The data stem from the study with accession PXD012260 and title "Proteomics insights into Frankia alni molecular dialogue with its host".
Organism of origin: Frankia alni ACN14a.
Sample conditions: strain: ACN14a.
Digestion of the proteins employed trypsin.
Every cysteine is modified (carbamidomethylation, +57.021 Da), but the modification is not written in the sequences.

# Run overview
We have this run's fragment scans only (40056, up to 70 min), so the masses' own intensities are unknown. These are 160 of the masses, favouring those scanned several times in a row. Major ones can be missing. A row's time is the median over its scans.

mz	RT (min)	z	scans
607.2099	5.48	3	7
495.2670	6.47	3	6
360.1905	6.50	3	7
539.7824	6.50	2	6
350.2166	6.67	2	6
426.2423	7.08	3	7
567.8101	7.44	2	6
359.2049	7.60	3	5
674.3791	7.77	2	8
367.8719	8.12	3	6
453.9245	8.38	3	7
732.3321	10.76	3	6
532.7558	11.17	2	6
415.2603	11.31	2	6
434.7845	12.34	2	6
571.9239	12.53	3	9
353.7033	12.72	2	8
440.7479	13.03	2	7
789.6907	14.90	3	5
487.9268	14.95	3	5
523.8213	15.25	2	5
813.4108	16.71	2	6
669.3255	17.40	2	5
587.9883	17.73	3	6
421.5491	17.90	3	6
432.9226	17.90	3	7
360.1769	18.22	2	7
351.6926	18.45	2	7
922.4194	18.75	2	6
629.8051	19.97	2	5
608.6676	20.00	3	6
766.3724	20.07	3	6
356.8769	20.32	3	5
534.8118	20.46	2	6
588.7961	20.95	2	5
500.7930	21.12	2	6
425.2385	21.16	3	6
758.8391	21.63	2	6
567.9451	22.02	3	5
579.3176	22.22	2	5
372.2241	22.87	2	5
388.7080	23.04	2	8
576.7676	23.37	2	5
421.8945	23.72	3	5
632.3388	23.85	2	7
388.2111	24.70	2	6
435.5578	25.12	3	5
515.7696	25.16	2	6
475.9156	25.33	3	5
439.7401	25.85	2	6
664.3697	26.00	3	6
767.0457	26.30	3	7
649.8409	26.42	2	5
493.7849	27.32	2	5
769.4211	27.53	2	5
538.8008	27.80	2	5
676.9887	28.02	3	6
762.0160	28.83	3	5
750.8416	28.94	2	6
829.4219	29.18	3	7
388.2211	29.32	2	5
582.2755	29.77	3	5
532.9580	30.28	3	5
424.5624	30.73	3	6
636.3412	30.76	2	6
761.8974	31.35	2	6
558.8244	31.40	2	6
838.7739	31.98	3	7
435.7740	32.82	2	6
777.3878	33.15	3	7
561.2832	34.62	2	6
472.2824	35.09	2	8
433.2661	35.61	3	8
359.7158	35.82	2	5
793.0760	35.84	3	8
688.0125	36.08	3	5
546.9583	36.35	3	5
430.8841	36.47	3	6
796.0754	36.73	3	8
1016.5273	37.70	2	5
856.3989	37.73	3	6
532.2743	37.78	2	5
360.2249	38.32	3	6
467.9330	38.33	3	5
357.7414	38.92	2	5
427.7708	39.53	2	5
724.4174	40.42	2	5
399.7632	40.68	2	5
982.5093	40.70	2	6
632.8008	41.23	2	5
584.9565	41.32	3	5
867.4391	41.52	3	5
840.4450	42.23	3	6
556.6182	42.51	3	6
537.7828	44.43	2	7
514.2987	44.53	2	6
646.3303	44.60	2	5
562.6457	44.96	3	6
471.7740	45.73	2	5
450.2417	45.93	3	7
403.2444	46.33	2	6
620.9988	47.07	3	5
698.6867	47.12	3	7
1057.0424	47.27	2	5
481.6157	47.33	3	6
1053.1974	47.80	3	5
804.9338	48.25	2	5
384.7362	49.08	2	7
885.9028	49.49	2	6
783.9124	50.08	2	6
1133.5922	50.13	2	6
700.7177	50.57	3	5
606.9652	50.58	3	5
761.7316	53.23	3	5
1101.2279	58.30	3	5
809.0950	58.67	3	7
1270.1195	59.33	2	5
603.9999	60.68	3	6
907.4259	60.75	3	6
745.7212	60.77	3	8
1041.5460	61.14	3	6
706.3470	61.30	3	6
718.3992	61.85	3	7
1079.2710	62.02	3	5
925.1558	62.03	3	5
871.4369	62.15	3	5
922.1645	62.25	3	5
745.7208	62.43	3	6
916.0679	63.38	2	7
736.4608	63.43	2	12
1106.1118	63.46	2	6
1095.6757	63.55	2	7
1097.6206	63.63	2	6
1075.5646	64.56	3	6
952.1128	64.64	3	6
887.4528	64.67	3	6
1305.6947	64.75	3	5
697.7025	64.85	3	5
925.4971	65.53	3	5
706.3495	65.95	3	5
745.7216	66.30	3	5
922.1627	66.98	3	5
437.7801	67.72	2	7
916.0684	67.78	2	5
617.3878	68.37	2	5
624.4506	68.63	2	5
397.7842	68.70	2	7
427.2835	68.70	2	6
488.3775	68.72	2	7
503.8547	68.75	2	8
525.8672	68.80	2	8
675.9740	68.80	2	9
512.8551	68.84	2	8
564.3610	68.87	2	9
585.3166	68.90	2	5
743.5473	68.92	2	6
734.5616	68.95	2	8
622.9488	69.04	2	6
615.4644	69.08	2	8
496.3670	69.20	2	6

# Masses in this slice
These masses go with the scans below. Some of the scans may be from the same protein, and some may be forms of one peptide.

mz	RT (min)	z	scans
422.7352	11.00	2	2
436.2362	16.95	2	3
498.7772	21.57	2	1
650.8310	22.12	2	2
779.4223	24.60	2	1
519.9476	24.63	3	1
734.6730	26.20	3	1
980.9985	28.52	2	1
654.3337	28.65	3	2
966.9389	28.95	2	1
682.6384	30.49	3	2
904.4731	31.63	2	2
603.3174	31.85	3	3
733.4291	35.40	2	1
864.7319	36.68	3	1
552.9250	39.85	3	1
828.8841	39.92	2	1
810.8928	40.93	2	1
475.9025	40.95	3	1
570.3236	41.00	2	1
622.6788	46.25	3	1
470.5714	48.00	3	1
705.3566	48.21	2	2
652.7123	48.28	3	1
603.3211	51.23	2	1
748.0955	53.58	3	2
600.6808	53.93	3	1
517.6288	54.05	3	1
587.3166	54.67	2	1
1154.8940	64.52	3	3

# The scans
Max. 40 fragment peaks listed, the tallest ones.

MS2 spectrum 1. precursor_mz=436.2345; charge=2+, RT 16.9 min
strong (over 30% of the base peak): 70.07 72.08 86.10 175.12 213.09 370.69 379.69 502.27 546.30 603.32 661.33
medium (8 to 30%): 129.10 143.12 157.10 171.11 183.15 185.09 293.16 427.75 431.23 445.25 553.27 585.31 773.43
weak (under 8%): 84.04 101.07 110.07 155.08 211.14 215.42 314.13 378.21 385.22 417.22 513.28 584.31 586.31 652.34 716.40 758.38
Sequences that fit:
1. LPDTGAAAR [almost certain, 99%]
Peak identities:
| m/z | ion |
|---|---|
| 175.12 | y1 +R |
| 445.25 | y5 |
| 546.30 | y6 +T |
| 661.33 | y7 +D |
| 758.38 | y8 +P |
| 379.69 | y8++ |
| 211.14 | b2 +LP |
| 370.69 | y8-H2O++ |
| 183.15 | a2 |
| 185.09 | internal-PD-CO |
| 213.09 | internal-PD |
| 314.13 | internal-PDT |
| 70.07 | immonium P |
| 86.10 | immonium L/I |

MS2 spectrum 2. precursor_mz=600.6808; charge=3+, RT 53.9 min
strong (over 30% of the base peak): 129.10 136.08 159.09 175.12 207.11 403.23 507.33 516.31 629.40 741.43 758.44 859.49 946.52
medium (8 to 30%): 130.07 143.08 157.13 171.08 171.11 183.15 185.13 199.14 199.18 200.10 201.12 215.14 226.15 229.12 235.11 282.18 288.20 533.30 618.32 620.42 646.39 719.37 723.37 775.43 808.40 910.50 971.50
Sequences that fit:
1. AYPKPLAISTEILLDR [almost certain, 99%]
Peak identities:
| m/z | ion |
|---|---|
| 175.12 | y1 +R |
| 403.23 | y3 +LD |
| 516.31 | y4 +L |
| 629.40 | y5 +I |
| 758.44 | y6 +E |
| 859.49 | y7 +T |
| 946.52 | y8 +S |
| 235.11 | b2 +AY |
| 741.43 | b7 |
| 207.11 | a2 |
| 157.13 | internal-LA-CO |
| 185.13 | internal-LA |
| 201.12 | internal-IS |
| 226.15 | internal-PK |
| 229.12 | internal-LD |
| 282.18 | internal-PLA |
| 507.33 | internal-PKPLA |
| 620.42 | internal-PKPLAI |
| 136.08 | immonium Y |

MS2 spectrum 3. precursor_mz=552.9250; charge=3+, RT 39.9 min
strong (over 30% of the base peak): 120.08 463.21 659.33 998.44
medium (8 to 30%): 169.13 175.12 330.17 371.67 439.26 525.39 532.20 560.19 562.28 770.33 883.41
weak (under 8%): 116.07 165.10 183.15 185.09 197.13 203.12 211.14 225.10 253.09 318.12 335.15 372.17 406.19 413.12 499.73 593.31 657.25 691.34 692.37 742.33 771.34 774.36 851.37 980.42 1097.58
Sequences that fit:
1. FCDHPLLDPVGACR [almost certain, 99%]
Peak identities:
| m/z | ion |
|---|---|
| 175.12 | y1 +R |
| 335.15 | y2 +C |
| 406.19 | y3 +A |
| 463.21 | y4 +G |
| 562.28 | y5 +V |
| 659.33 | y6 +P |
| 330.17 | y6++ |
| 774.36 | y7 +D |
| 1097.58 | y10 +PLL |
| 560.19 | b4 |
| 657.25 | b5 +P |
| 770.33 | b6 +L |
| 883.41 | b7 +L |
| 998.44 | b8 +D |
| 499.73 | b8++ |
| 318.12 | y2-NH3 |
| 980.42 | b8-H2O |
| 532.20 | a4 |
| 742.33 | a6 |
| 169.13 | internal-PV-CO |
| 183.15 | internal-PL-CO |
| 197.13 | internal-PV |
| 211.14 | internal-PL |
| 225.10 | internal-DH-CO |
| 253.09 | internal-DH |
| 413.12 | internal-CDH |
| 439.26 | internal-PLLD |
| 120.08 | immonium F |

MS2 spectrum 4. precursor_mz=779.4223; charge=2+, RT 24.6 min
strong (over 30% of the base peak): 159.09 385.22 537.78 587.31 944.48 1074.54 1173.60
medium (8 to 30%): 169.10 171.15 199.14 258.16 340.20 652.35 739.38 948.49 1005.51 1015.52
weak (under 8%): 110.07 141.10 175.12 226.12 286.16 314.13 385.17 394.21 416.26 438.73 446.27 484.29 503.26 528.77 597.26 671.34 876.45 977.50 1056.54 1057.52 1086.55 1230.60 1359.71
Sequences that fit:
1. VVWVPTHSPGSHVR [highly likely, 90%]
Peak identities:
| m/z | ion |
|---|---|
| 175.12 | y1 +R |
| 652.35 | y6 |
| 739.38 | y7 +S |
| 876.45 | y8 +H |
| 438.73 | y8++ |
| 977.50 | y9 +T |
| 1074.54 | y10 +P |
| 537.78 | y10++ |
| 1173.60 | y11 +V |
| 587.31 | y11++ |
| 1359.71 | y12 +W |
| 199.14 | b2 +VV |
| 385.22 | b3 +W |
| 484.29 | b4 +V |
| 1056.54 | y10-H2O |
| 1057.52 | y10-NH3 |
| 528.77 | y10-H2O++ |
| 671.34 | y12-H2O++ |
| 171.15 | a2 |
| 258.16 | internal-VW-CO |
| 286.16 | internal-VW |
| 110.07 | immonium H |
| 159.09 | immonium W |
Another precursor seems to contribute: SGPSGSAAPGASADSLAR, charge 2, m/z 779.88; its peaks: y4 446.27, y10 944.48, y11 1015.52, y12 1086.55, y14 1230.60

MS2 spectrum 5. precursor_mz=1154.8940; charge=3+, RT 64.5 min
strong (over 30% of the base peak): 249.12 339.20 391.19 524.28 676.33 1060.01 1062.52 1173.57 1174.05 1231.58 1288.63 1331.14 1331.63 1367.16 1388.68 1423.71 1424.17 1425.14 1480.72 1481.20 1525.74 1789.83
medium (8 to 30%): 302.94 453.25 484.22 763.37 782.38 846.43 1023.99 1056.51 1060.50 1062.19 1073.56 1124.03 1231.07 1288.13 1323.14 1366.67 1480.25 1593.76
Sequences that fit: not identified
Part of the spectrum fits: EFPQLNASLDVEAGTVTYHGEENLGIAVDSER, charge 3, m/z 1154.22; its peaks: y3 391.19, y6 676.33, y8 846.43, y10 1073.56, y16 1789.83

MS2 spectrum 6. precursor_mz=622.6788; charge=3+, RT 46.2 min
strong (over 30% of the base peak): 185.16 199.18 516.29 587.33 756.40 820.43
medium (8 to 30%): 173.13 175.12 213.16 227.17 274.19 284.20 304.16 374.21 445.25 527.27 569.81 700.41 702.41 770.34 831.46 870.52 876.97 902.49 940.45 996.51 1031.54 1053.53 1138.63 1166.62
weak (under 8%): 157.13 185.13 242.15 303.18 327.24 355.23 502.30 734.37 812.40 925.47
Sequences that fit:
1. LLGAPGRDTDGILAAAAAGR [almost certain, 99%]
Peak identities:
| m/z | ion |
|---|---|
| 175.12 | y1 +R |
| 303.18 | y3 +AG |
| 374.21 | y4 +A |
| 445.25 | y5 +A |
| 516.29 | y6 +A |
| 587.33 | y7 +A |
| 700.41 | y8 +L |
| 870.52 | y10 +GI |
| 756.40 | y16++ |
| 820.43 | y18++ +GA |
| 876.97 | y19++ +L |
| 227.17 | b2 +LL |
| 284.20 | b3 +G |
| 355.23 | b4 +A |
| 996.51 | b10 |
| 1053.53 | b11 +G |
| 527.27 | b11++ |
| 1166.62 | b12 +I |
| 199.18 | a2 |
| 327.24 | a4 |
| 1138.63 | a12 |
| 157.13 | internal-LA-CO |
| 185.13 | internal-LA |
| 242.15 | internal-LGA |
Another precursor seems to contribute: VLEAESLVEVR, charge 2, m/z 622.35; its peaks: b2 213.16, y2 274.19, y4 502.30, y6 702.41, y7 831.46, y8 902.49, y9 1031.54

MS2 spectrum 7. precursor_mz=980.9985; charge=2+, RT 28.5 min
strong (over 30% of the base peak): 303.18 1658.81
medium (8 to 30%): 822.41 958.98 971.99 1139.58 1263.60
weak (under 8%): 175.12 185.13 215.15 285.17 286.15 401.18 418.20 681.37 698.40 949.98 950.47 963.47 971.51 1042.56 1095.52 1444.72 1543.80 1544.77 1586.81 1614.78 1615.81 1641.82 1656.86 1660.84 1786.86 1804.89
Sequences that fit:
1. IAAGGTARPAGTDTFGVDQR [highly likely, 90%]
Peak identities:
| m/z | ion |
|---|---|
| 175.12 | y1 +R |
| 303.18 | y2 +Q |
| 418.20 | y3 +D |
| 822.41 | y7 |
| 1263.60 | y12 |
| 185.13 | b2 +IA |
| 698.40 | b8 |
| 1139.58 | b13 |
| 1444.72 | b16 +TFG |
| 1543.80 | b17 +V |
| 1658.81 | b18 +D |
| 1786.86 | b19 +Q |
| 285.17 | y2-H2O |
| 286.15 | y2-NH3 |
| 401.18 | y3-NH3 |
| 681.37 | b8-NH3 |
| 971.99 | precursor-H2O++ |

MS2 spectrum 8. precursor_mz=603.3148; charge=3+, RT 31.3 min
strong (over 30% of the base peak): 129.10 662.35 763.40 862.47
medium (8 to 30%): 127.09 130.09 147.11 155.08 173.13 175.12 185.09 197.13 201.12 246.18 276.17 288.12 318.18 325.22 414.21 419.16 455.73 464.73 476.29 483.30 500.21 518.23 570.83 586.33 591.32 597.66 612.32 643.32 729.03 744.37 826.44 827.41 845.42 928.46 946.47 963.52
Sequences that fit:
1. KPVASCTTTVTADMVVK [almost certain, 99%]
Peak identities:
| m/z | ion |
|---|---|
| 147.11 | y1 +K |
| 246.18 | y2 +V |
| 173.13 | y3++ +V |
| 476.29 | y4 +M |
| 591.32 | y5 +D |
| 662.35 | y6 +A |
| 763.40 | y7 +T |
| 862.47 | y8 +V |
| 963.52 | y9 +T |
| 325.22 | b3 +KPV |
| 643.32 | b6 +ASC |
| 744.37 | b7 +T |
| 845.42 | b8 +T |
| 946.47 | b9 +T |
| 129.10 | y1-H2O |
| 130.09 | y1-NH3 |
| 827.41 | b8-H2O |
| 414.21 | b8-H2O++ |
| 928.46 | b9-H2O |
| 464.73 | b9-H2O++ |
| 197.13 | internal-PV |
| 201.12 | internal-TV |
| 288.12 | internal-TAD |
| 419.16 | internal-TADM |

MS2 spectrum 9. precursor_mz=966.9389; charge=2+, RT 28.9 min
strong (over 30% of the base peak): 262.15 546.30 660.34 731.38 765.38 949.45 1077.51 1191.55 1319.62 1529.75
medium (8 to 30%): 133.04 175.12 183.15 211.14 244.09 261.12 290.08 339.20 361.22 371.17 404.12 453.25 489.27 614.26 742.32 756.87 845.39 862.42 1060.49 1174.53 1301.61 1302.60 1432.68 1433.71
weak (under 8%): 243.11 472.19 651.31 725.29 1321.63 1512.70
Sequences that fit:
1. GGECPLQNQSMANGGAVSR [almost certain, 99%]
Peak identities:
| m/z | ion |
|---|---|
| 175.12 | y1 +R |
| 262.15 | y2 +S |
| 361.22 | y3 +V |
| 489.27 | y5 +GA |
| 546.30 | y6 +G |
| 660.34 | y7 +N |
| 731.38 | y8 +A |
| 862.42 | y9 +M |
| 949.45 | y10 +S |
| 1077.51 | y11 +Q |
| 1191.55 | y12 +N |
| 1319.62 | y13 +Q |
| 1432.68 | y14 +L |
| 1529.75 | y15 +P |
| 765.38 | y15++ |
| 845.39 | y16++ +C |
| 244.09 | b3 +GGE |
| 404.12 | b4 +C |
| 614.26 | b6 +PL |
| 742.32 | b7 +Q |
| 1060.49 | y11-NH3 |
| 1174.53 | y12-NH3 |
| 1301.61 | y13-H2O |
| 1302.60 | y13-NH3 |
| 651.31 | y13-H2O++ |
| 1512.70 | y15-NH3 |
| 756.87 | y15-NH3++ |
| 725.29 | b7-NH3 |
| 183.15 | internal-PL-CO |
| 211.14 | internal-PL |
| 243.11 | internal-QN |
| 290.08 | internal-EC |
| 339.20 | internal-PLQ |
| 371.17 | internal-CPL |
| 453.25 | internal-PLQN |
| 133.04 | immonium C(cam) |

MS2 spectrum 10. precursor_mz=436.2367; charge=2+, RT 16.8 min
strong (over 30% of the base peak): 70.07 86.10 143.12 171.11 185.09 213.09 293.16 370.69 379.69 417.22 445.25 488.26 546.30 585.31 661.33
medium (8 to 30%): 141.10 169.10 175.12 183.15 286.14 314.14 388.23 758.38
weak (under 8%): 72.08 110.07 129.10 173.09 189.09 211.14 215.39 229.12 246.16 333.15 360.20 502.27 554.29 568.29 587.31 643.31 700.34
Same precursor as scan 1 and at about the same time. Shared peaks include that scan's b2, y1, y5, y6, y7, y8 and y8++.
Sequences that fit:
1. LPDTGAAAR [almost certain, 99%]
Peak identities:
| m/z | ion |
|---|---|
| 175.12 | y1 +R |
| 246.16 | y2 +A |
| 388.23 | y4 +AA |
| 445.25 | y5 +G |
| 546.30 | y6 +T |
| 661.33 | y7 +D |
| 758.38 | y8 +P |
| 379.69 | y8++ |
| 211.14 | b2 +LP |
| 643.31 | y7-H2O |
| 370.69 | y8-H2O++ |
| 183.15 | a2 |
| 185.09 | internal-PD-CO |
| 213.09 | internal-PD |
| 314.14 | internal-PDT |
| 70.07 | immonium P |
| 86.10 | immonium L/I |
Another precursor seems to contribute: GLDPAGANR, charge 2, m/z 435.72; its peaks: b2 171.11, b3 286.14, y3 360.20, y4 417.22, y5 488.26, y6 585.31, y7 700.34

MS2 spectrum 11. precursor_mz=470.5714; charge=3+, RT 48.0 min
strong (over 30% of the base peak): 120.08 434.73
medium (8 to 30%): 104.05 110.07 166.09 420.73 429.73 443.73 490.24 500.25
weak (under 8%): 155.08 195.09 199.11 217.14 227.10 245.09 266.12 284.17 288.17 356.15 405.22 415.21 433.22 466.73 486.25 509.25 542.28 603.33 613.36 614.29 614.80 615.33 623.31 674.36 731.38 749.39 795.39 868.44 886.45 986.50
Sequences that fit:
1. EALHGLAGHMINF [highly likely, 90%]
Peak identities:
| m/z | ion |
|---|---|
| 166.09 | y1 +F |
| 749.39 | b8 |
| 886.45 | b9 +H |
| 443.73 | b9++ |
| 509.25 | b10++ +M |
| 433.22 | b4-H2O |
| 490.24 | b5-H2O |
| 603.33 | b6-H2O |
| 674.36 | b7-H2O |
| 731.38 | b8-H2O |
| 868.44 | b9-H2O |
| 434.73 | b9-H2O++ |
| 500.25 | b10-H2O++ |
| 195.09 | internal-HG |
| 266.12 | internal-AGH |
| 104.05 | immonium M |
| 110.07 | immonium H |
| 120.08 | immonium F |

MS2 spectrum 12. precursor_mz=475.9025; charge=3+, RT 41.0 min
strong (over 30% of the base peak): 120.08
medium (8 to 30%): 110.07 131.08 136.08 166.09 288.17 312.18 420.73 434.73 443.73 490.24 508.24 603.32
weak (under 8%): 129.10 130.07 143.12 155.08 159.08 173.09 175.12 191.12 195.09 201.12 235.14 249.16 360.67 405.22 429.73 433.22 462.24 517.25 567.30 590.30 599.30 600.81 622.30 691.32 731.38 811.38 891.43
Against scan 11, the neutral mass is about 15.99 Da heavier. The peaks in common include that scan's b9++ and y1. Shifted by that mass, divided by the ion's charge: scan 11's b10++ to 517.25.
Sequences that fit:
1. EALHGLAGHM[+15.9949]INF [highly likely, 90%]
Peak identities:
| m/z | ion |
|---|---|
| 166.09 | y1 +F |
| 508.24 | b5 |
| 443.73 | b9++ |
| 517.25 | b10++ +M[+15.9949] |
| 433.22 | b4-H2O |
| 490.24 | b5-H2O |
| 603.32 | b6-H2O |
| 731.38 | b8-H2O |
| 434.73 | b9-H2O++ |
| 622.30 | b12-NH3++ |
| 173.09 | a2 |
| 195.09 | internal-HG |
| 110.07 | immonium H |
| 120.08 | immonium F |

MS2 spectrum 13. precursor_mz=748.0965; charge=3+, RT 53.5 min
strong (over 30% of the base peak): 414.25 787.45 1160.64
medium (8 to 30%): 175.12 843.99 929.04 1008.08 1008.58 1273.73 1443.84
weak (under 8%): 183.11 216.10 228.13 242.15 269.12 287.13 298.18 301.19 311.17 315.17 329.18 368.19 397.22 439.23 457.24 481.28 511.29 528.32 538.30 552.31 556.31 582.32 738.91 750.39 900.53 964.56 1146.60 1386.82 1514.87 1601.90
Sequences that fit:
1. GAVSAGLLPSLLPGGRPVADPAAR [highly likely, 90%]
Peak identities:
| m/z | ion |
|---|---|
| 175.12 | y1 +R |
| 414.25 | y4 +PAA |
| 582.32 | y12++ |
| 738.91 | y15++ +SLL |
| 787.45 | y16++ +P |
| 843.99 | y17++ +L |
| 900.53 | y18++ +L |
| 929.04 | y19++ +G |
| 964.56 | y20++ +A |
| 1008.08 | y21++ +S |
| 228.13 | b3 +GAV |
| 315.17 | b4 +S |
| 556.31 | b7 +AGL |
| 397.22 | y4-NH3 |
| 1146.60 | y12-NH3 |
| 368.19 | b5-H2O |
| 538.30 | b7-H2O |
| 528.32 | a7 |
| 216.10 | internal-SAG |
| 242.15 | internal-AGL |
| 298.18 | internal-LPS |
| 329.18 | internal-AVSA |
| 1008.58 | y21++ M+1 |

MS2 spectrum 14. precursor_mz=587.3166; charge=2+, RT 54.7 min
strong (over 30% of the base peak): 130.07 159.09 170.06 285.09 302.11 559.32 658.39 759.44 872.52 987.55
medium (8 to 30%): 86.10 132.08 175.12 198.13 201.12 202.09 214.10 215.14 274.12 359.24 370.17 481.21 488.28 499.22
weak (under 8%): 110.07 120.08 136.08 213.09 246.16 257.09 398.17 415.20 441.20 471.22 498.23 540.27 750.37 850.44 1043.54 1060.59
Sequences that fit:
1. WDLTVAELAR [almost certain, 99%]
Peak identities:
| m/z | ion |
|---|---|
| 175.12 | y1 +R |
| 246.16 | y2 +A |
| 359.24 | y3 +L |
| 488.28 | y4 +E |
| 559.32 | y5 +A |
| 658.39 | y6 +V |
| 759.44 | y7 +T |
| 872.52 | y8 +L |
| 987.55 | y9 +D |
| 302.11 | b2 +WD |
| 415.20 | b3 +L |
| 498.23 | b4-H2O |
| 274.12 | a2 |
| 201.12 | internal-TV |
| 215.14 | internal-LT |
| 86.10 | immonium L/I |
| 159.09 | immonium W |

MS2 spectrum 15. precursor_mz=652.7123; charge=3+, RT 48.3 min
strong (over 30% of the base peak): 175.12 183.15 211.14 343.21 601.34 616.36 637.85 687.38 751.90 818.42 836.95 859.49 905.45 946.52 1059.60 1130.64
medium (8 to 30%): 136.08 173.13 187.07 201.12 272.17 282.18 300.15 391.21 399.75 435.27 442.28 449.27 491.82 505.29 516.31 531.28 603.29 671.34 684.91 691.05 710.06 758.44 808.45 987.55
Against scan 2, this peptide measures about 156.09 Da heavier. Recurring here: scan 2's y1, y4, y6, y7 and y8. Shifted by that mass: that scan's b2 to 391.21 (b3 here).
Sequences that fit:
1. RAYPKPLAISTEILLDR [almost certain, 99%]
Peak identities:
| m/z | ion |
|---|---|
| 175.12 | y1 +R |
| 516.31 | y4 +LLD |
| 758.44 | y6 +EI |
| 859.49 | y7 +T |
| 946.52 | y8 +S |
| 1059.60 | y9 +I |
| 1130.64 | y10 +A |
| 391.21 | b3 +RAY |
| 616.36 | b5 +PK |
| 449.27 | b8++ +PLA |
| 282.18 | internal-PLA |
| 136.08 | immonium Y |

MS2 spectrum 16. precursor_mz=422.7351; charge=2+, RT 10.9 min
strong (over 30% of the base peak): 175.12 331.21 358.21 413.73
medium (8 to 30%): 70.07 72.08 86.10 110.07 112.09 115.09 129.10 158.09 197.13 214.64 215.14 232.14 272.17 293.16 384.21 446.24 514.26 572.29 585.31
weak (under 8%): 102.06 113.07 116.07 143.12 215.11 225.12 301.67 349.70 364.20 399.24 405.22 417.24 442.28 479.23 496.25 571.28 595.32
Sequences that fit:
1. ELRDVGR [almost certain, 99%]
Peak identities:
| m/z | ion |
|---|---|
| 175.12 | y1 +R |
| 232.14 | y2 +G |
| 331.21 | y3 +V |
| 446.24 | y4 +D |
| 301.67 | y5++ +R |
| 358.21 | y6++ +L |
| 399.24 | b3 +ELR |
| 514.26 | b4 +D |
| 158.09 | y1-NH3 |
| 215.11 | y2-NH3 |
| 585.31 | y5-NH3 |
| 293.16 | y5-NH3++ |
| 349.70 | y6-NH3++ |
| 225.12 | b2-H2O |
| 496.25 | b4-H2O |
| 595.32 | b5-H2O |
| 102.06 | a1 |
| 215.14 | a2 |
| 413.73 | precursor-H2O++ |
| 72.08 | immonium V |
| 86.10 | immonium L/I |
| 112.09 | immonium R-NH3 |

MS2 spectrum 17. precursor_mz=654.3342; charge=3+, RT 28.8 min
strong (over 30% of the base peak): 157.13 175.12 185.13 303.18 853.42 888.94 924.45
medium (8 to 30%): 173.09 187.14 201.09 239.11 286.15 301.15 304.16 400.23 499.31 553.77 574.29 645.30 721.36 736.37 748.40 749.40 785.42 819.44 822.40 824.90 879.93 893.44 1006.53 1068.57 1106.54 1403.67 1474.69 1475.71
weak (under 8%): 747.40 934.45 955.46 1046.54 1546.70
Same neutral mass as scan 7, at another charge and at about the same time. Recurring here: scan 7's b2, y1, y2 and y7.
Sequences that fit:
1. IAAGGTARPAGTDTFGVDQR [highly likely, 90%]
Peak identities:
| m/z | ion |
|---|---|
| 175.12 | y1 +R |
| 303.18 | y2 +Q |
| 574.29 | y5 +GVD |
| 721.36 | y6 +F |
| 822.40 | y7 +T |
| 824.90 | y16++ |
| 853.42 | y17++ +G |
| 888.94 | y18++ +A |
| 924.45 | y19++ +A |
| 185.13 | b2 +IA |
| 286.15 | y2-NH3 |
| 879.93 | y18-H2O++ |
| 157.13 | a2 |
| 173.09 | internal-TA |

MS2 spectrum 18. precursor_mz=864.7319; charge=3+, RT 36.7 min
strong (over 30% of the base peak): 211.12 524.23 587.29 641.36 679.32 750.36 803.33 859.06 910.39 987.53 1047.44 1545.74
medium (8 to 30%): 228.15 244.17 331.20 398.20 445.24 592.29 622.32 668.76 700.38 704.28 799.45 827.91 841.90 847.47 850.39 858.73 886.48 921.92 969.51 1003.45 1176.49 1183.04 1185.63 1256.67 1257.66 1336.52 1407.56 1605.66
Sequences that fit:
1. ARPFDLVSTPTACEHCASGCSLR [almost certain, 99%]
Peak identities:
| m/z | ion |
|---|---|
| 592.29 | y5 |
| 679.32 | y6 +S |
| 750.36 | y7 +A |
| 910.39 | y8 +C |
| 1047.44 | y9 +H |
| 524.23 | y9++ |
| 1176.49 | y10 +E |
| 1336.52 | y11 +C |
| 668.76 | y11++ |
| 1407.56 | y12 +A |
| 704.28 | y12++ |
| 1605.66 | y14 +PT |
| 803.33 | y14++ |
| 1003.45 | y18++ |
| 228.15 | b2 +AR |
| 587.29 | b5 +PFD |
| 700.38 | b6 +L |
| 799.45 | b7 +V |
| 886.48 | b8 +S |
| 987.53 | b9 +T |
| 1185.63 | b11 +PT |
| 1256.67 | b12 +A |
| 1545.74 | b14 +CE |
| 841.90 | b15++ +H |
| 921.92 | b16++ +C |
| 211.12 | b2-NH3 |
| 969.51 | b9-H2O |
| 858.73 | precursor-H2O+++ |
| 859.06 | precursor-NH3+++ |

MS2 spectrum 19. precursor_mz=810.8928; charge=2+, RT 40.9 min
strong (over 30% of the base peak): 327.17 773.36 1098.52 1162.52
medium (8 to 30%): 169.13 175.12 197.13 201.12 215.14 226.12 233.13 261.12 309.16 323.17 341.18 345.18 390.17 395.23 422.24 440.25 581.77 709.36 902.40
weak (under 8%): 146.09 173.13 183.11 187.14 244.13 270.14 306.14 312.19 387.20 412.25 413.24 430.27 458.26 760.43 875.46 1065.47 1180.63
Sequences that fit:
1. GSVTLPYEPAAM[+15.9949]PDR picked at isotope +1 [almost certain, 99%]
Peak identities:
| m/z | ion |
|---|---|
| 175.12 | y1 +R |
| 387.20 | y3 +PD |
| 773.36 | y7 |
| 902.40 | y8 +E |
| 1065.47 | y9 +Y |
| 1162.52 | y10 +P |
| 581.77 | y10++ |
| 244.13 | b3 +GSV |
| 345.18 | b4 +T |
| 458.26 | b5 +L |
| 709.36 | y7-CH4SO |
| 1098.52 | y10-CH4SO |
| 226.12 | b3-H2O |
| 327.17 | b4-H2O |
| 440.25 | b5-H2O |
| 430.27 | a5 |
| 173.13 | internal-VT-CO |
| 183.11 | internal-VT-H2O |
| 187.14 | internal-TL-CO |
| 197.13 | internal-TL-H2O |
| 201.12 | internal-VT |
| 215.14 | internal-TL |
| 233.13 | internal-PY-CO |
| 261.12 | internal-PY |
| 312.19 | internal-TLP |
| 390.17 | internal-PYE |

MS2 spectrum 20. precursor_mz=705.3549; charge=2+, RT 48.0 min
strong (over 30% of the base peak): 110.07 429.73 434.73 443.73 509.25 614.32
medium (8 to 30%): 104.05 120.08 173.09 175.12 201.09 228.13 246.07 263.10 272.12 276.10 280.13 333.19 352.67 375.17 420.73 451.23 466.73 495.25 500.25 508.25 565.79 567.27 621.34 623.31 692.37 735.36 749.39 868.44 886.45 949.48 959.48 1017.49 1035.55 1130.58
The same neutral mass as scan 11, in a different charge state and at about the same time. The peaks in common include scan 11's b8, b9, b9++ and b10++.
Sequences that fit:
1. EALHGLAGHMINF [almost certain, 99%]
Peak identities:
| m/z | ion |
|---|---|
| 280.13 | y2 +NF |
| 959.48 | y9 |
| 201.09 | b2 +EA |
| 451.23 | b4 +LH |
| 508.25 | b5 +G |
| 621.34 | b6 +L |
| 692.37 | b7 +A |
| 749.39 | b8 +G |
| 886.45 | b9 +H |
| 443.73 | b9++ |
| 1017.49 | b10 +M |
| 509.25 | b10++ |
| 1130.58 | b11 +I |
| 565.79 | b11++ |
| 263.10 | y2-NH3 |
| 868.44 | b9-H2O |
| 434.73 | b9-H2O++ |
| 500.25 | b10-H2O++ |
| 173.09 | a2 |
| 228.13 | internal-IN |
| 104.05 | immonium M |
| 110.07 | immonium H |
| 120.08 | immonium F |

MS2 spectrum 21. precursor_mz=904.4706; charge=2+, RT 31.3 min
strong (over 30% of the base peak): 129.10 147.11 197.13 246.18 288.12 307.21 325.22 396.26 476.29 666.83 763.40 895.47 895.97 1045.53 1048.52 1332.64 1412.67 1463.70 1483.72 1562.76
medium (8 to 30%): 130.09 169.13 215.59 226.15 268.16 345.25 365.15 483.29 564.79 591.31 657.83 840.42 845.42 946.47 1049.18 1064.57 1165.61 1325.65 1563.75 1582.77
The same neutral mass as scan 8, in a different charge state and at about the same time. Recurring here: that scan's b3, b8, b9, y1, y2, y4, y5 and y7.
Sequences that fit:
1. KPVASCTTTVTADMVVK [almost certain, 99%]
Peak identities:
| m/z | ion |
|---|---|
| 147.11 | y1 +K |
| 246.18 | y2 +V |
| 345.25 | y3 +V |
| 476.29 | y4 +M |
| 591.31 | y5 +D |
| 763.40 | y7 +TA |
| 1064.57 | y10 +TTV |
| 1165.61 | y11 +T |
| 1325.65 | y12 +C |
| 1412.67 | y13 +S |
| 1483.72 | y14 +A |
| 1582.77 | y15 +V |
| 840.42 | y16++ +P |
| 226.15 | b2 +KP |
| 325.22 | b3 +V |
| 396.26 | b4 +A |
| 483.29 | b5 +S |
| 845.42 | b8 +CTT |
| 946.47 | b9 +T |
| 1045.53 | b10 +V |
| 1332.64 | b13 +TAD |
| 666.83 | b13++ |
| 1463.70 | b14 +M |
| 1562.76 | b15 +V |
| 129.10 | y1-H2O |
| 130.09 | y1-NH3 |
| 307.21 | b3-H2O |
| 564.79 | b11-H2O++ |
| 657.83 | b13-H2O++ |
| 895.47 | precursor-H2O++ |
| 895.97 | precursor-NH3++ |
| 169.13 | internal-PV-CO |
| 197.13 | internal-PV |
| 268.16 | internal-PVA |
| 288.12 | internal-TAD |

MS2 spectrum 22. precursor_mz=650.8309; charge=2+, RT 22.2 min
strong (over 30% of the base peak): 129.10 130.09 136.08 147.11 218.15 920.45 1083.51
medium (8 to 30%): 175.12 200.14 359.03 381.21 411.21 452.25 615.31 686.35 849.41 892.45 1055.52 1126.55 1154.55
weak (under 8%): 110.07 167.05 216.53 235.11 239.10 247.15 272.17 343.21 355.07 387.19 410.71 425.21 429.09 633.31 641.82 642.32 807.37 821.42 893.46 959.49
Sequences that fit:
1. LTREDAYAYAK [almost certain, 99%]
Peak identities:
| m/z | ion |
|---|---|
| 147.11 | y1 +K |
| 218.15 | y2 +A |
| 381.21 | y3 +Y |
| 452.25 | y4 +A |
| 615.31 | b5 |
| 686.35 | b6 +A |
| 849.41 | b7 +Y |
| 425.21 | b7++ |
| 920.45 | b8 +A |
| 1083.51 | b9 +Y |
| 1154.55 | b10 +A |
| 129.10 | y1-H2O |
| 130.09 | y1-NH3 |
| 200.14 | y2-H2O |
| 821.42 | a7 |
| 892.45 | a8 |
| 1055.52 | a9 |
| 1126.55 | a10 |
| 641.82 | precursor-H2O++ |
| 642.32 | precursor-NH3++ |
| 235.11 | internal-AY |
| 136.08 | immonium Y |

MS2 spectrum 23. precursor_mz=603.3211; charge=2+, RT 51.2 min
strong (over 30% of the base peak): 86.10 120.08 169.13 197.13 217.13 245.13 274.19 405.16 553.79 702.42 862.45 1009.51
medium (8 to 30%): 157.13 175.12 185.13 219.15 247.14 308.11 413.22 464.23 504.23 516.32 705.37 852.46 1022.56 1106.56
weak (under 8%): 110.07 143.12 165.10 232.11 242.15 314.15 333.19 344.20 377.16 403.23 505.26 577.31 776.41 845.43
Sequences that fit:
1. VPFCVSLEVR [almost certain, 99%]
Peak identities:
| m/z | ion |
|---|---|
| 175.12 | y1 +R |
| 274.19 | y2 +V |
| 403.23 | y3 +E |
| 516.32 | y4 +L |
| 702.42 | y6 +VS |
| 862.45 | y7 +C |
| 1009.51 | y8 +F |
| 505.26 | y8++ |
| 1106.56 | y9 +P |
| 553.79 | y9++ |
| 197.13 | b2 +VP |
| 344.20 | b3 +F |
| 504.23 | b4 +C |
| 169.13 | a2 |
| 217.13 | internal-PF-CO |
| 245.13 | internal-PF |
| 308.11 | internal-FC |
| 405.16 | internal-PFC |
| 86.10 | immonium L/I |
| 120.08 | immonium F |

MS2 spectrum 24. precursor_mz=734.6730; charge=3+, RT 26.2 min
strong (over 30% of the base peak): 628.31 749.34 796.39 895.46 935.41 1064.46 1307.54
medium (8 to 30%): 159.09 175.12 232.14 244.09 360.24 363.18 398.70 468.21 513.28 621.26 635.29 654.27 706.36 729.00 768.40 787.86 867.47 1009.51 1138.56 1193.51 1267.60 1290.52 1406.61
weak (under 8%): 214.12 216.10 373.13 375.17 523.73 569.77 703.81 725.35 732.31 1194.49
Sequences that fit:
1. RLAGDDPAVNEEWNCDKGR [almost certain, 99%]
Peak identities:
| m/z | ion |
|---|---|
| 175.12 | y1 +R |
| 232.14 | y2 +G |
| 360.24 | y3 +K |
| 635.29 | y5 +CD |
| 749.34 | y6 +N |
| 375.17 | y6++ |
| 935.41 | y7 +W |
| 468.21 | y7++ |
| 1064.46 | y8 +E |
| 1193.51 | y9 +E |
| 1307.54 | y10 +N |
| 654.27 | y10++ |
| 1406.61 | y11 +V |
| 703.81 | y11++ |
| 787.86 | y13++ +PA |
| 621.26 | y16+++ +GDD |
| 513.28 | b5 |
| 628.31 | b6 +D |
| 725.35 | b7 +P |
| 363.18 | b7++ |
| 796.39 | b8 +A |
| 398.70 | b8++ |
| 895.46 | b9 +V |
| 1009.51 | b10 +N |
| 1138.56 | b11 +E |
| 569.77 | b11++ |
| 1267.60 | b12 +E |
| 732.31 | y6-NH3 |
| 523.73 | y8-H2O++ |
| 1290.52 | y10-NH3 |
| 768.40 | a8 |
| 867.47 | a9 |
| 729.00 | precursor-NH3+++ |
| 214.12 | internal-VN |
| 216.10 | internal-NE-CO |
| 244.09 | internal-NE |
| 373.13 | internal-NEE |
| 159.09 | immonium W |

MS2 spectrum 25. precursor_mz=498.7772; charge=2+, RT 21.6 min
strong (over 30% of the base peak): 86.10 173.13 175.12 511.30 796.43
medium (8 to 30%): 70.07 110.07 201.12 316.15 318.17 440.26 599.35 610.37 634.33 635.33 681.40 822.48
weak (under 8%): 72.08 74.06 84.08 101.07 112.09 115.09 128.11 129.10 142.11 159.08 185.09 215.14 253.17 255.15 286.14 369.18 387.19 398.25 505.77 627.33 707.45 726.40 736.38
Sequences that fit:
1. TVDAVAPAPR [almost certain, 99%]
Peak identities:
| m/z | ion |
|---|---|
| 175.12 | y1 +R |
| 440.26 | y4 +PAP |
| 511.30 | y5 +A |
| 610.37 | y6 +V |
| 681.40 | y7 +A |
| 796.43 | y8 +D |
| 201.12 | b2 +TV |
| 316.15 | b3 +D |
| 387.19 | b4 +A |
| 255.15 | y2-NH3 |
| 369.18 | b4-H2O |
| 74.06 | a1 |
| 173.13 | a2 |
| 286.14 | internal-VDA |
| 70.07 | immonium P |
| 72.08 | immonium V |
| 112.09 | immonium R-NH3 |
Another precursor seems to contribute: GAIRPVIDR, charge 2, m/z 498.80; its peaks: b4 398.25, y5 599.35, b7 707.45, b8 822.48

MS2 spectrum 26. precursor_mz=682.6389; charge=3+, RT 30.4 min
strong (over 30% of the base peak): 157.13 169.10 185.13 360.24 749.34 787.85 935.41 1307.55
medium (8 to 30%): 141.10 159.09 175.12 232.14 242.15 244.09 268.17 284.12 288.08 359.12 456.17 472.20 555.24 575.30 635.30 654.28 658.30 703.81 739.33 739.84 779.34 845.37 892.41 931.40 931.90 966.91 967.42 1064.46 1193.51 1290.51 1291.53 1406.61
Relative to scan 24, the neutral mass is about 156.10 Da lighter. Shared peaks include scan 24's y7, y8, y9, y10, y10++, y11, y11++ and y13++. Moved by the same mass: scan 24's b6 to 472.20 (b5 here).
Sequences that fit:
1. LAGDDPAVNEEWNCDKGR [almost certain, 99%]
Peak identities:
| m/z | ion |
|---|---|
| 175.12 | y1 +R |
| 232.14 | y2 +G |
| 360.24 | y3 +K |
| 635.30 | y5 +CD |
| 749.34 | y6 +N |
| 935.41 | y7 +W |
| 1064.46 | y8 +E |
| 1193.51 | y9 +E |
| 1307.55 | y10 +N |
| 654.28 | y10++ |
| 1406.61 | y11 +V |
| 703.81 | y11++ |
| 739.33 | y12++ +A |
| 787.85 | y13++ +P |
| 845.37 | y14++ +D |
| 931.40 | y16++ +GD |
| 966.91 | y17++ +A |
| 185.13 | b2 +LA |
| 242.15 | b3 +G |
| 472.20 | b5 +DD |
| 1290.51 | y10-NH3 |
| 779.34 | y13-NH3++ |
| 157.13 | a2 |
| 141.10 | internal-PA-CO |
| 169.10 | internal-PA |
| 244.09 | internal-NE |
| 268.17 | internal-PAV |
| 284.12 | internal-DPA |
| 288.08 | internal-GDD |
| 359.12 | internal-AGDD |
| 159.09 | immonium W |
| 739.84 | y12++ M+1 |
| 931.90 | y16++ M+1 |
| 967.42 | y17++ M+1 |

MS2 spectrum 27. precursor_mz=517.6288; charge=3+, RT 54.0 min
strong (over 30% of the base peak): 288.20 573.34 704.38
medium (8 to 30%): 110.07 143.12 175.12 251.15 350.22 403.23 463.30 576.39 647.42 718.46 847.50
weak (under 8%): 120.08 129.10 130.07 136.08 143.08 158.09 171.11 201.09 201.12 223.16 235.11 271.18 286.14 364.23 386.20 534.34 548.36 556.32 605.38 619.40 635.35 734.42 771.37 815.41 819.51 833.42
Sequences that fit:
1. VLHLLAAEMGIDLR [almost certain, 99%]
Peak identities:
| m/z | ion |
|---|---|
| 175.12 | y1 +R |
| 288.20 | y2 +L |
| 403.23 | y3 +D |
| 573.34 | y5 +GI |
| 704.38 | y6 +M |
| 833.42 | y7 +E |
| 350.22 | b3 +VLH |
| 463.30 | b4 +L |
| 576.39 | b5 +L |
| 647.42 | b6 +A |
| 718.46 | b7 +A |
| 847.50 | b8 +E |
| 158.09 | y1-NH3 |
| 271.18 | y2-NH3 |
| 386.20 | y3-NH3 |
| 815.41 | y7-H2O |
| 819.51 | a8 |
| 143.08 | internal-AA |
| 143.12 | internal-GI-CO |
| 171.11 | internal-GI |
| 201.09 | internal-AE |
| 223.16 | internal-LH-CO |
| 251.15 | internal-LH |
| 286.14 | internal-GID |
| 364.23 | internal-LHL |
| 110.07 | immonium H |

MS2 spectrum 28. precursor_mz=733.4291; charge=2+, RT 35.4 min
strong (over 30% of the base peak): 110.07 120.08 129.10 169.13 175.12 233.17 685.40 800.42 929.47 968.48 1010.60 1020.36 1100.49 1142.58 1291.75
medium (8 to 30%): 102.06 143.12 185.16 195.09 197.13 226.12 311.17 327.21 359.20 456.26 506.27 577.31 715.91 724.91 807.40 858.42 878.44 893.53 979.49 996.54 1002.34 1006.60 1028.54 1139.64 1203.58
Sequences that fit:
1. AVREPGAVILVGER [highly likely, 90%]
Peak identities:
| m/z | ion |
|---|---|
| 175.12 | y1 +R |
| 1010.60 | y10 |
| 1139.64 | y11 +E |
| 327.21 | b3 +AVR |
| 456.26 | b4 +E |
| 893.53 | b9 |
| 1006.60 | b10 +L |
| 1291.75 | b13 +VGE |
| 143.12 | a2 |
| 724.91 | precursor-NH3++ |
| 102.06 | immonium E |
Another precursor seems to contribute: GAPVNVEDGTLAAPR, charge 2, m/z 733.89; its peaks: b3 226.12, y7 685.40, y8 800.42, y9 929.47, y10 1028.54, y11 1142.58

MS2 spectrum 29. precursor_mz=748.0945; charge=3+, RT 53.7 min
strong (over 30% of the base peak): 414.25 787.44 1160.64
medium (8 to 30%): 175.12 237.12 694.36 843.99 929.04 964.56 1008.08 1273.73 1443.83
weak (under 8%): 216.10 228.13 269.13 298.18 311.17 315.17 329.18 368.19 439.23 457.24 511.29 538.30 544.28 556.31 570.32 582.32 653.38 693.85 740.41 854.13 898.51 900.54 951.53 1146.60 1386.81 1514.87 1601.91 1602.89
Same precursor as scan 13 and at about the same time. Recurring here: that scan's y4, y12++, y16++, y17++, y18++, y19++, y20++ and y21++.
Sequences that fit:
1. GAVSAGLLPSLLPGGRPVADPAAR [highly likely, 90%]
Peak identities:
| m/z | ion |
|---|---|
| 175.12 | y1 +R |
| 414.25 | y4 +PAA |
| 582.32 | y12++ |
| 787.44 | y16++ |
| 843.99 | y17++ +L |
| 900.54 | y18++ +L |
| 929.04 | y19++ +G |
| 964.56 | y20++ +A |
| 1008.08 | y21++ +S |
| 228.13 | b3 +GAV |
| 315.17 | b4 +S |
| 556.31 | b7 +AGL |
| 1146.60 | y12-NH3 |
| 368.19 | b5-H2O |
| 538.30 | b7-H2O |
| 216.10 | internal-SAG |
| 298.18 | internal-LPS |
| 329.18 | internal-AVSA |

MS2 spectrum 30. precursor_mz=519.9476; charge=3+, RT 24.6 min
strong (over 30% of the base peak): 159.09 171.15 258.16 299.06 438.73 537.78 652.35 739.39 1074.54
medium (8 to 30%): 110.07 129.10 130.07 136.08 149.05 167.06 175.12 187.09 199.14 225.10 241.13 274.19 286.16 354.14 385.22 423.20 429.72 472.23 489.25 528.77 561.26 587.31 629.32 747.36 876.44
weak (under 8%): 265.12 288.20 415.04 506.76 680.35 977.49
Same neutral mass as scan 4, in a different charge state and at about the same time. Shared peaks include scan 4's y6, y7, y8, y8++, y9, y10, y10++ and y11++.
Sequences that fit:
1. VVWVPTHSPGSHVR [almost certain, 99%]
Peak identities:
| m/z | ion |
|---|---|
| 175.12 | y1 +R |
| 274.19 | y2 +V |
| 652.35 | y6 |
| 739.39 | y7 +S |
| 876.44 | y8 +H |
| 438.73 | y8++ |
| 977.49 | y9 +T |
| 489.25 | y9++ |
| 1074.54 | y10 +P |
| 537.78 | y10++ |
| 587.31 | y11++ +V |
| 680.35 | y12++ +W |
| 199.14 | b2 +VV |
| 385.22 | b3 +W |
| 429.72 | y8-H2O++ |
| 528.77 | y10-H2O++ |
| 171.15 | a2 |
| 225.10 | internal-HS |
| 258.16 | internal-VW-CO |
| 286.16 | internal-VW |
| 423.20 | internal-PTHS |
| 110.07 | immonium H |
| 159.09 | immonium W |

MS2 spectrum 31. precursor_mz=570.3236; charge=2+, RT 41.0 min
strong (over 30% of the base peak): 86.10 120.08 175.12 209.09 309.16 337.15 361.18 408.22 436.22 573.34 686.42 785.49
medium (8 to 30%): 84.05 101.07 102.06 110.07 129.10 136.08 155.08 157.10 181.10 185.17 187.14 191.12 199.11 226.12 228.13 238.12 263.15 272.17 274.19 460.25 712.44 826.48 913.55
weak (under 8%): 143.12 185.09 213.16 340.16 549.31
Sequences that fit:
1. EPGAVILVGER [almost certain, 99%]
Peak identities:
| m/z | ion |
|---|---|
| 175.12 | y1 +R |
| 361.18 | y3 +GE |
| 460.25 | y4 +V |
| 573.34 | y5 +L |
| 686.42 | y6 +I |
| 785.49 | y7 +V |
| 913.55 | y9 +GA |
| 209.09 | b2-H2O |
| 337.15 | b4-H2O |
| 436.22 | b5-H2O |
| 549.31 | b6-H2O |
| 102.06 | a1 |
| 199.11 | a2 |
| 129.10 | internal-VG-CO |
| 155.08 | internal-PG |
| 157.10 | internal-VG |
| 185.17 | internal-VI-CO |
| 213.16 | internal-VI |
| 226.12 | internal-PGA |
| 228.13 | internal-GAV |
| 84.05 | immonium E-H2O |
| 86.10 | immonium L/I |

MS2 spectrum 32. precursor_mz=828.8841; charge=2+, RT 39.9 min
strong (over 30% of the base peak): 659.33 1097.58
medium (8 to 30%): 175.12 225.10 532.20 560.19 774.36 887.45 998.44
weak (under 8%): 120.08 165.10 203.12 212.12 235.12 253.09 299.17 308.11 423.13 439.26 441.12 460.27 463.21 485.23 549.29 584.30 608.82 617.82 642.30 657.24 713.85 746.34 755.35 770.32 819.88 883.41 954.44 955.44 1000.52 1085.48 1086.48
Same neutral mass as scan 3, at another charge and at about the same time. Shared peaks include scan 3's b6, b7, b8, y1, y4, y6, y7 and y10.
Sequences that fit:
1. FCDHPLLDPVGACR [almost certain, 99%]
Peak identities:
| m/z | ion |
|---|---|
| 175.12 | y1 +R |
| 463.21 | y4 +GAC |
| 659.33 | y6 +PV |
| 774.36 | y7 +D |
| 887.45 | y8 +L |
| 1000.52 | y9 +L |
| 1097.58 | y10 +P |
| 549.29 | y10++ |
| 617.82 | y11++ +H |
| 755.35 | y13++ +CD |
| 308.11 | b2 +FC |
| 423.13 | b3 +D |
| 560.19 | b4 +H |
| 657.24 | b5 +P |
| 770.32 | b6 +L |
| 883.41 | b7 +L |
| 998.44 | b8 +D |
| 642.30 | y6-NH3 |
| 608.82 | y11-H2O++ |
| 746.34 | y13-H2O++ |
| 532.20 | a4 |
| 819.88 | precursor-H2O++ |
| 225.10 | internal-DH-CO |
| 235.12 | internal-HP |
| 253.09 | internal-DH |
| 439.26 | internal-PLLD |
| 120.08 | immonium F |

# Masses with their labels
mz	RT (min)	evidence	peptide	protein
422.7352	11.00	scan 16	ELRDVGR	nuoG
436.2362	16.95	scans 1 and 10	LPDTGAAAR	nuoG
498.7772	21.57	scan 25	TVDAVAPAPR	nuoG
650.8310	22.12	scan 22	LTREDAYAYAK	nuoG
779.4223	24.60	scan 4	VVWVPTHSPGSHVR	nuoG
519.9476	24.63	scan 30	VVWVPTHSPGSHVR	nuoG
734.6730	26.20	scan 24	RLAGDDPAVNEEWNCDKGR	nuoG
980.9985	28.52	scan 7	IAAGGTARPAGTDTFGVDQR	nuoG
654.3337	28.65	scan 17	IAAGGTARPAGTDTFGVDQR	nuoG
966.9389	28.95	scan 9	GGECPLQNQSMANGGAVSR	nuoG
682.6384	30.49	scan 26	LAGDDPAVNEEWNCDKGR	nuoG
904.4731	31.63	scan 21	KPVASCTTTVTADMVVK	nuoG
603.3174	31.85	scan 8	KPVASCTTTVTADMVVK	nuoG
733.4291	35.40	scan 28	AVREPGAVILVGER	nuoG
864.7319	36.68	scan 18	ARPFDLVSTPTACEHCASGCSLR	nuoG
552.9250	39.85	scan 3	FCDHPLLDPVGACR	nuoG
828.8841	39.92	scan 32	FCDHPLLDPVGACR	nuoG
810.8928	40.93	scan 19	GSVTLPYEPAAM[+15.9949]PDR picked at isotope +1	nuoG
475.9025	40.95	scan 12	EALHGLAGHM[+15.9949]INF	lpd
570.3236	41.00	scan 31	EPGAVILVGER	nuoG
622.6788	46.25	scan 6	LLGAPGRDTDGILAAAAAGR	nuoG
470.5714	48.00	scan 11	EALHGLAGHMINF	lpd
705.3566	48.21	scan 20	EALHGLAGHMINF	lpd
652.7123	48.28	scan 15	RAYPKPLAISTEILLDR	nuoG
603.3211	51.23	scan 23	VPFCVSLEVR	nuoG
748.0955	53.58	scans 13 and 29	GAVSAGLLPSLLPGGRPVADPAAR	nuoG
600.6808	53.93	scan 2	AYPKPLAISTEILLDR	nuoG
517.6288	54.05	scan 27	VLHLLAAEMGIDLR	nuoG
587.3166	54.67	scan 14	WDLTVAELAR	lpd
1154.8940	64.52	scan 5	unknown	-

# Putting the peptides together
- Scans 1, 2, 3, 4, 6, 7, 8, 9, 10, 13, 15, 16, 17, 18, 19, 21, 22, 23, 24, 25, 26, 27, 28, 29, 30, 31 and 32: 21 peptides of NADH-quinone oxidoreductase (nuoG, Q0RRW2). These scans cover residues 48-61, 72-88, 121-139, 145-161, 228-250, 261-279, 337-347, 476-489, 522-545, 556-575, 602-611, 659-688, 769-797, 810-829 and 886-895 of its 906 residues.
- Scans 11, 12, 14 and 20: 2 peptides of Dihydrolipoyl dehydrogenase (lpd, Q0RJR2). These scans cover residues 415-424 and 438-450 of its 450 residues.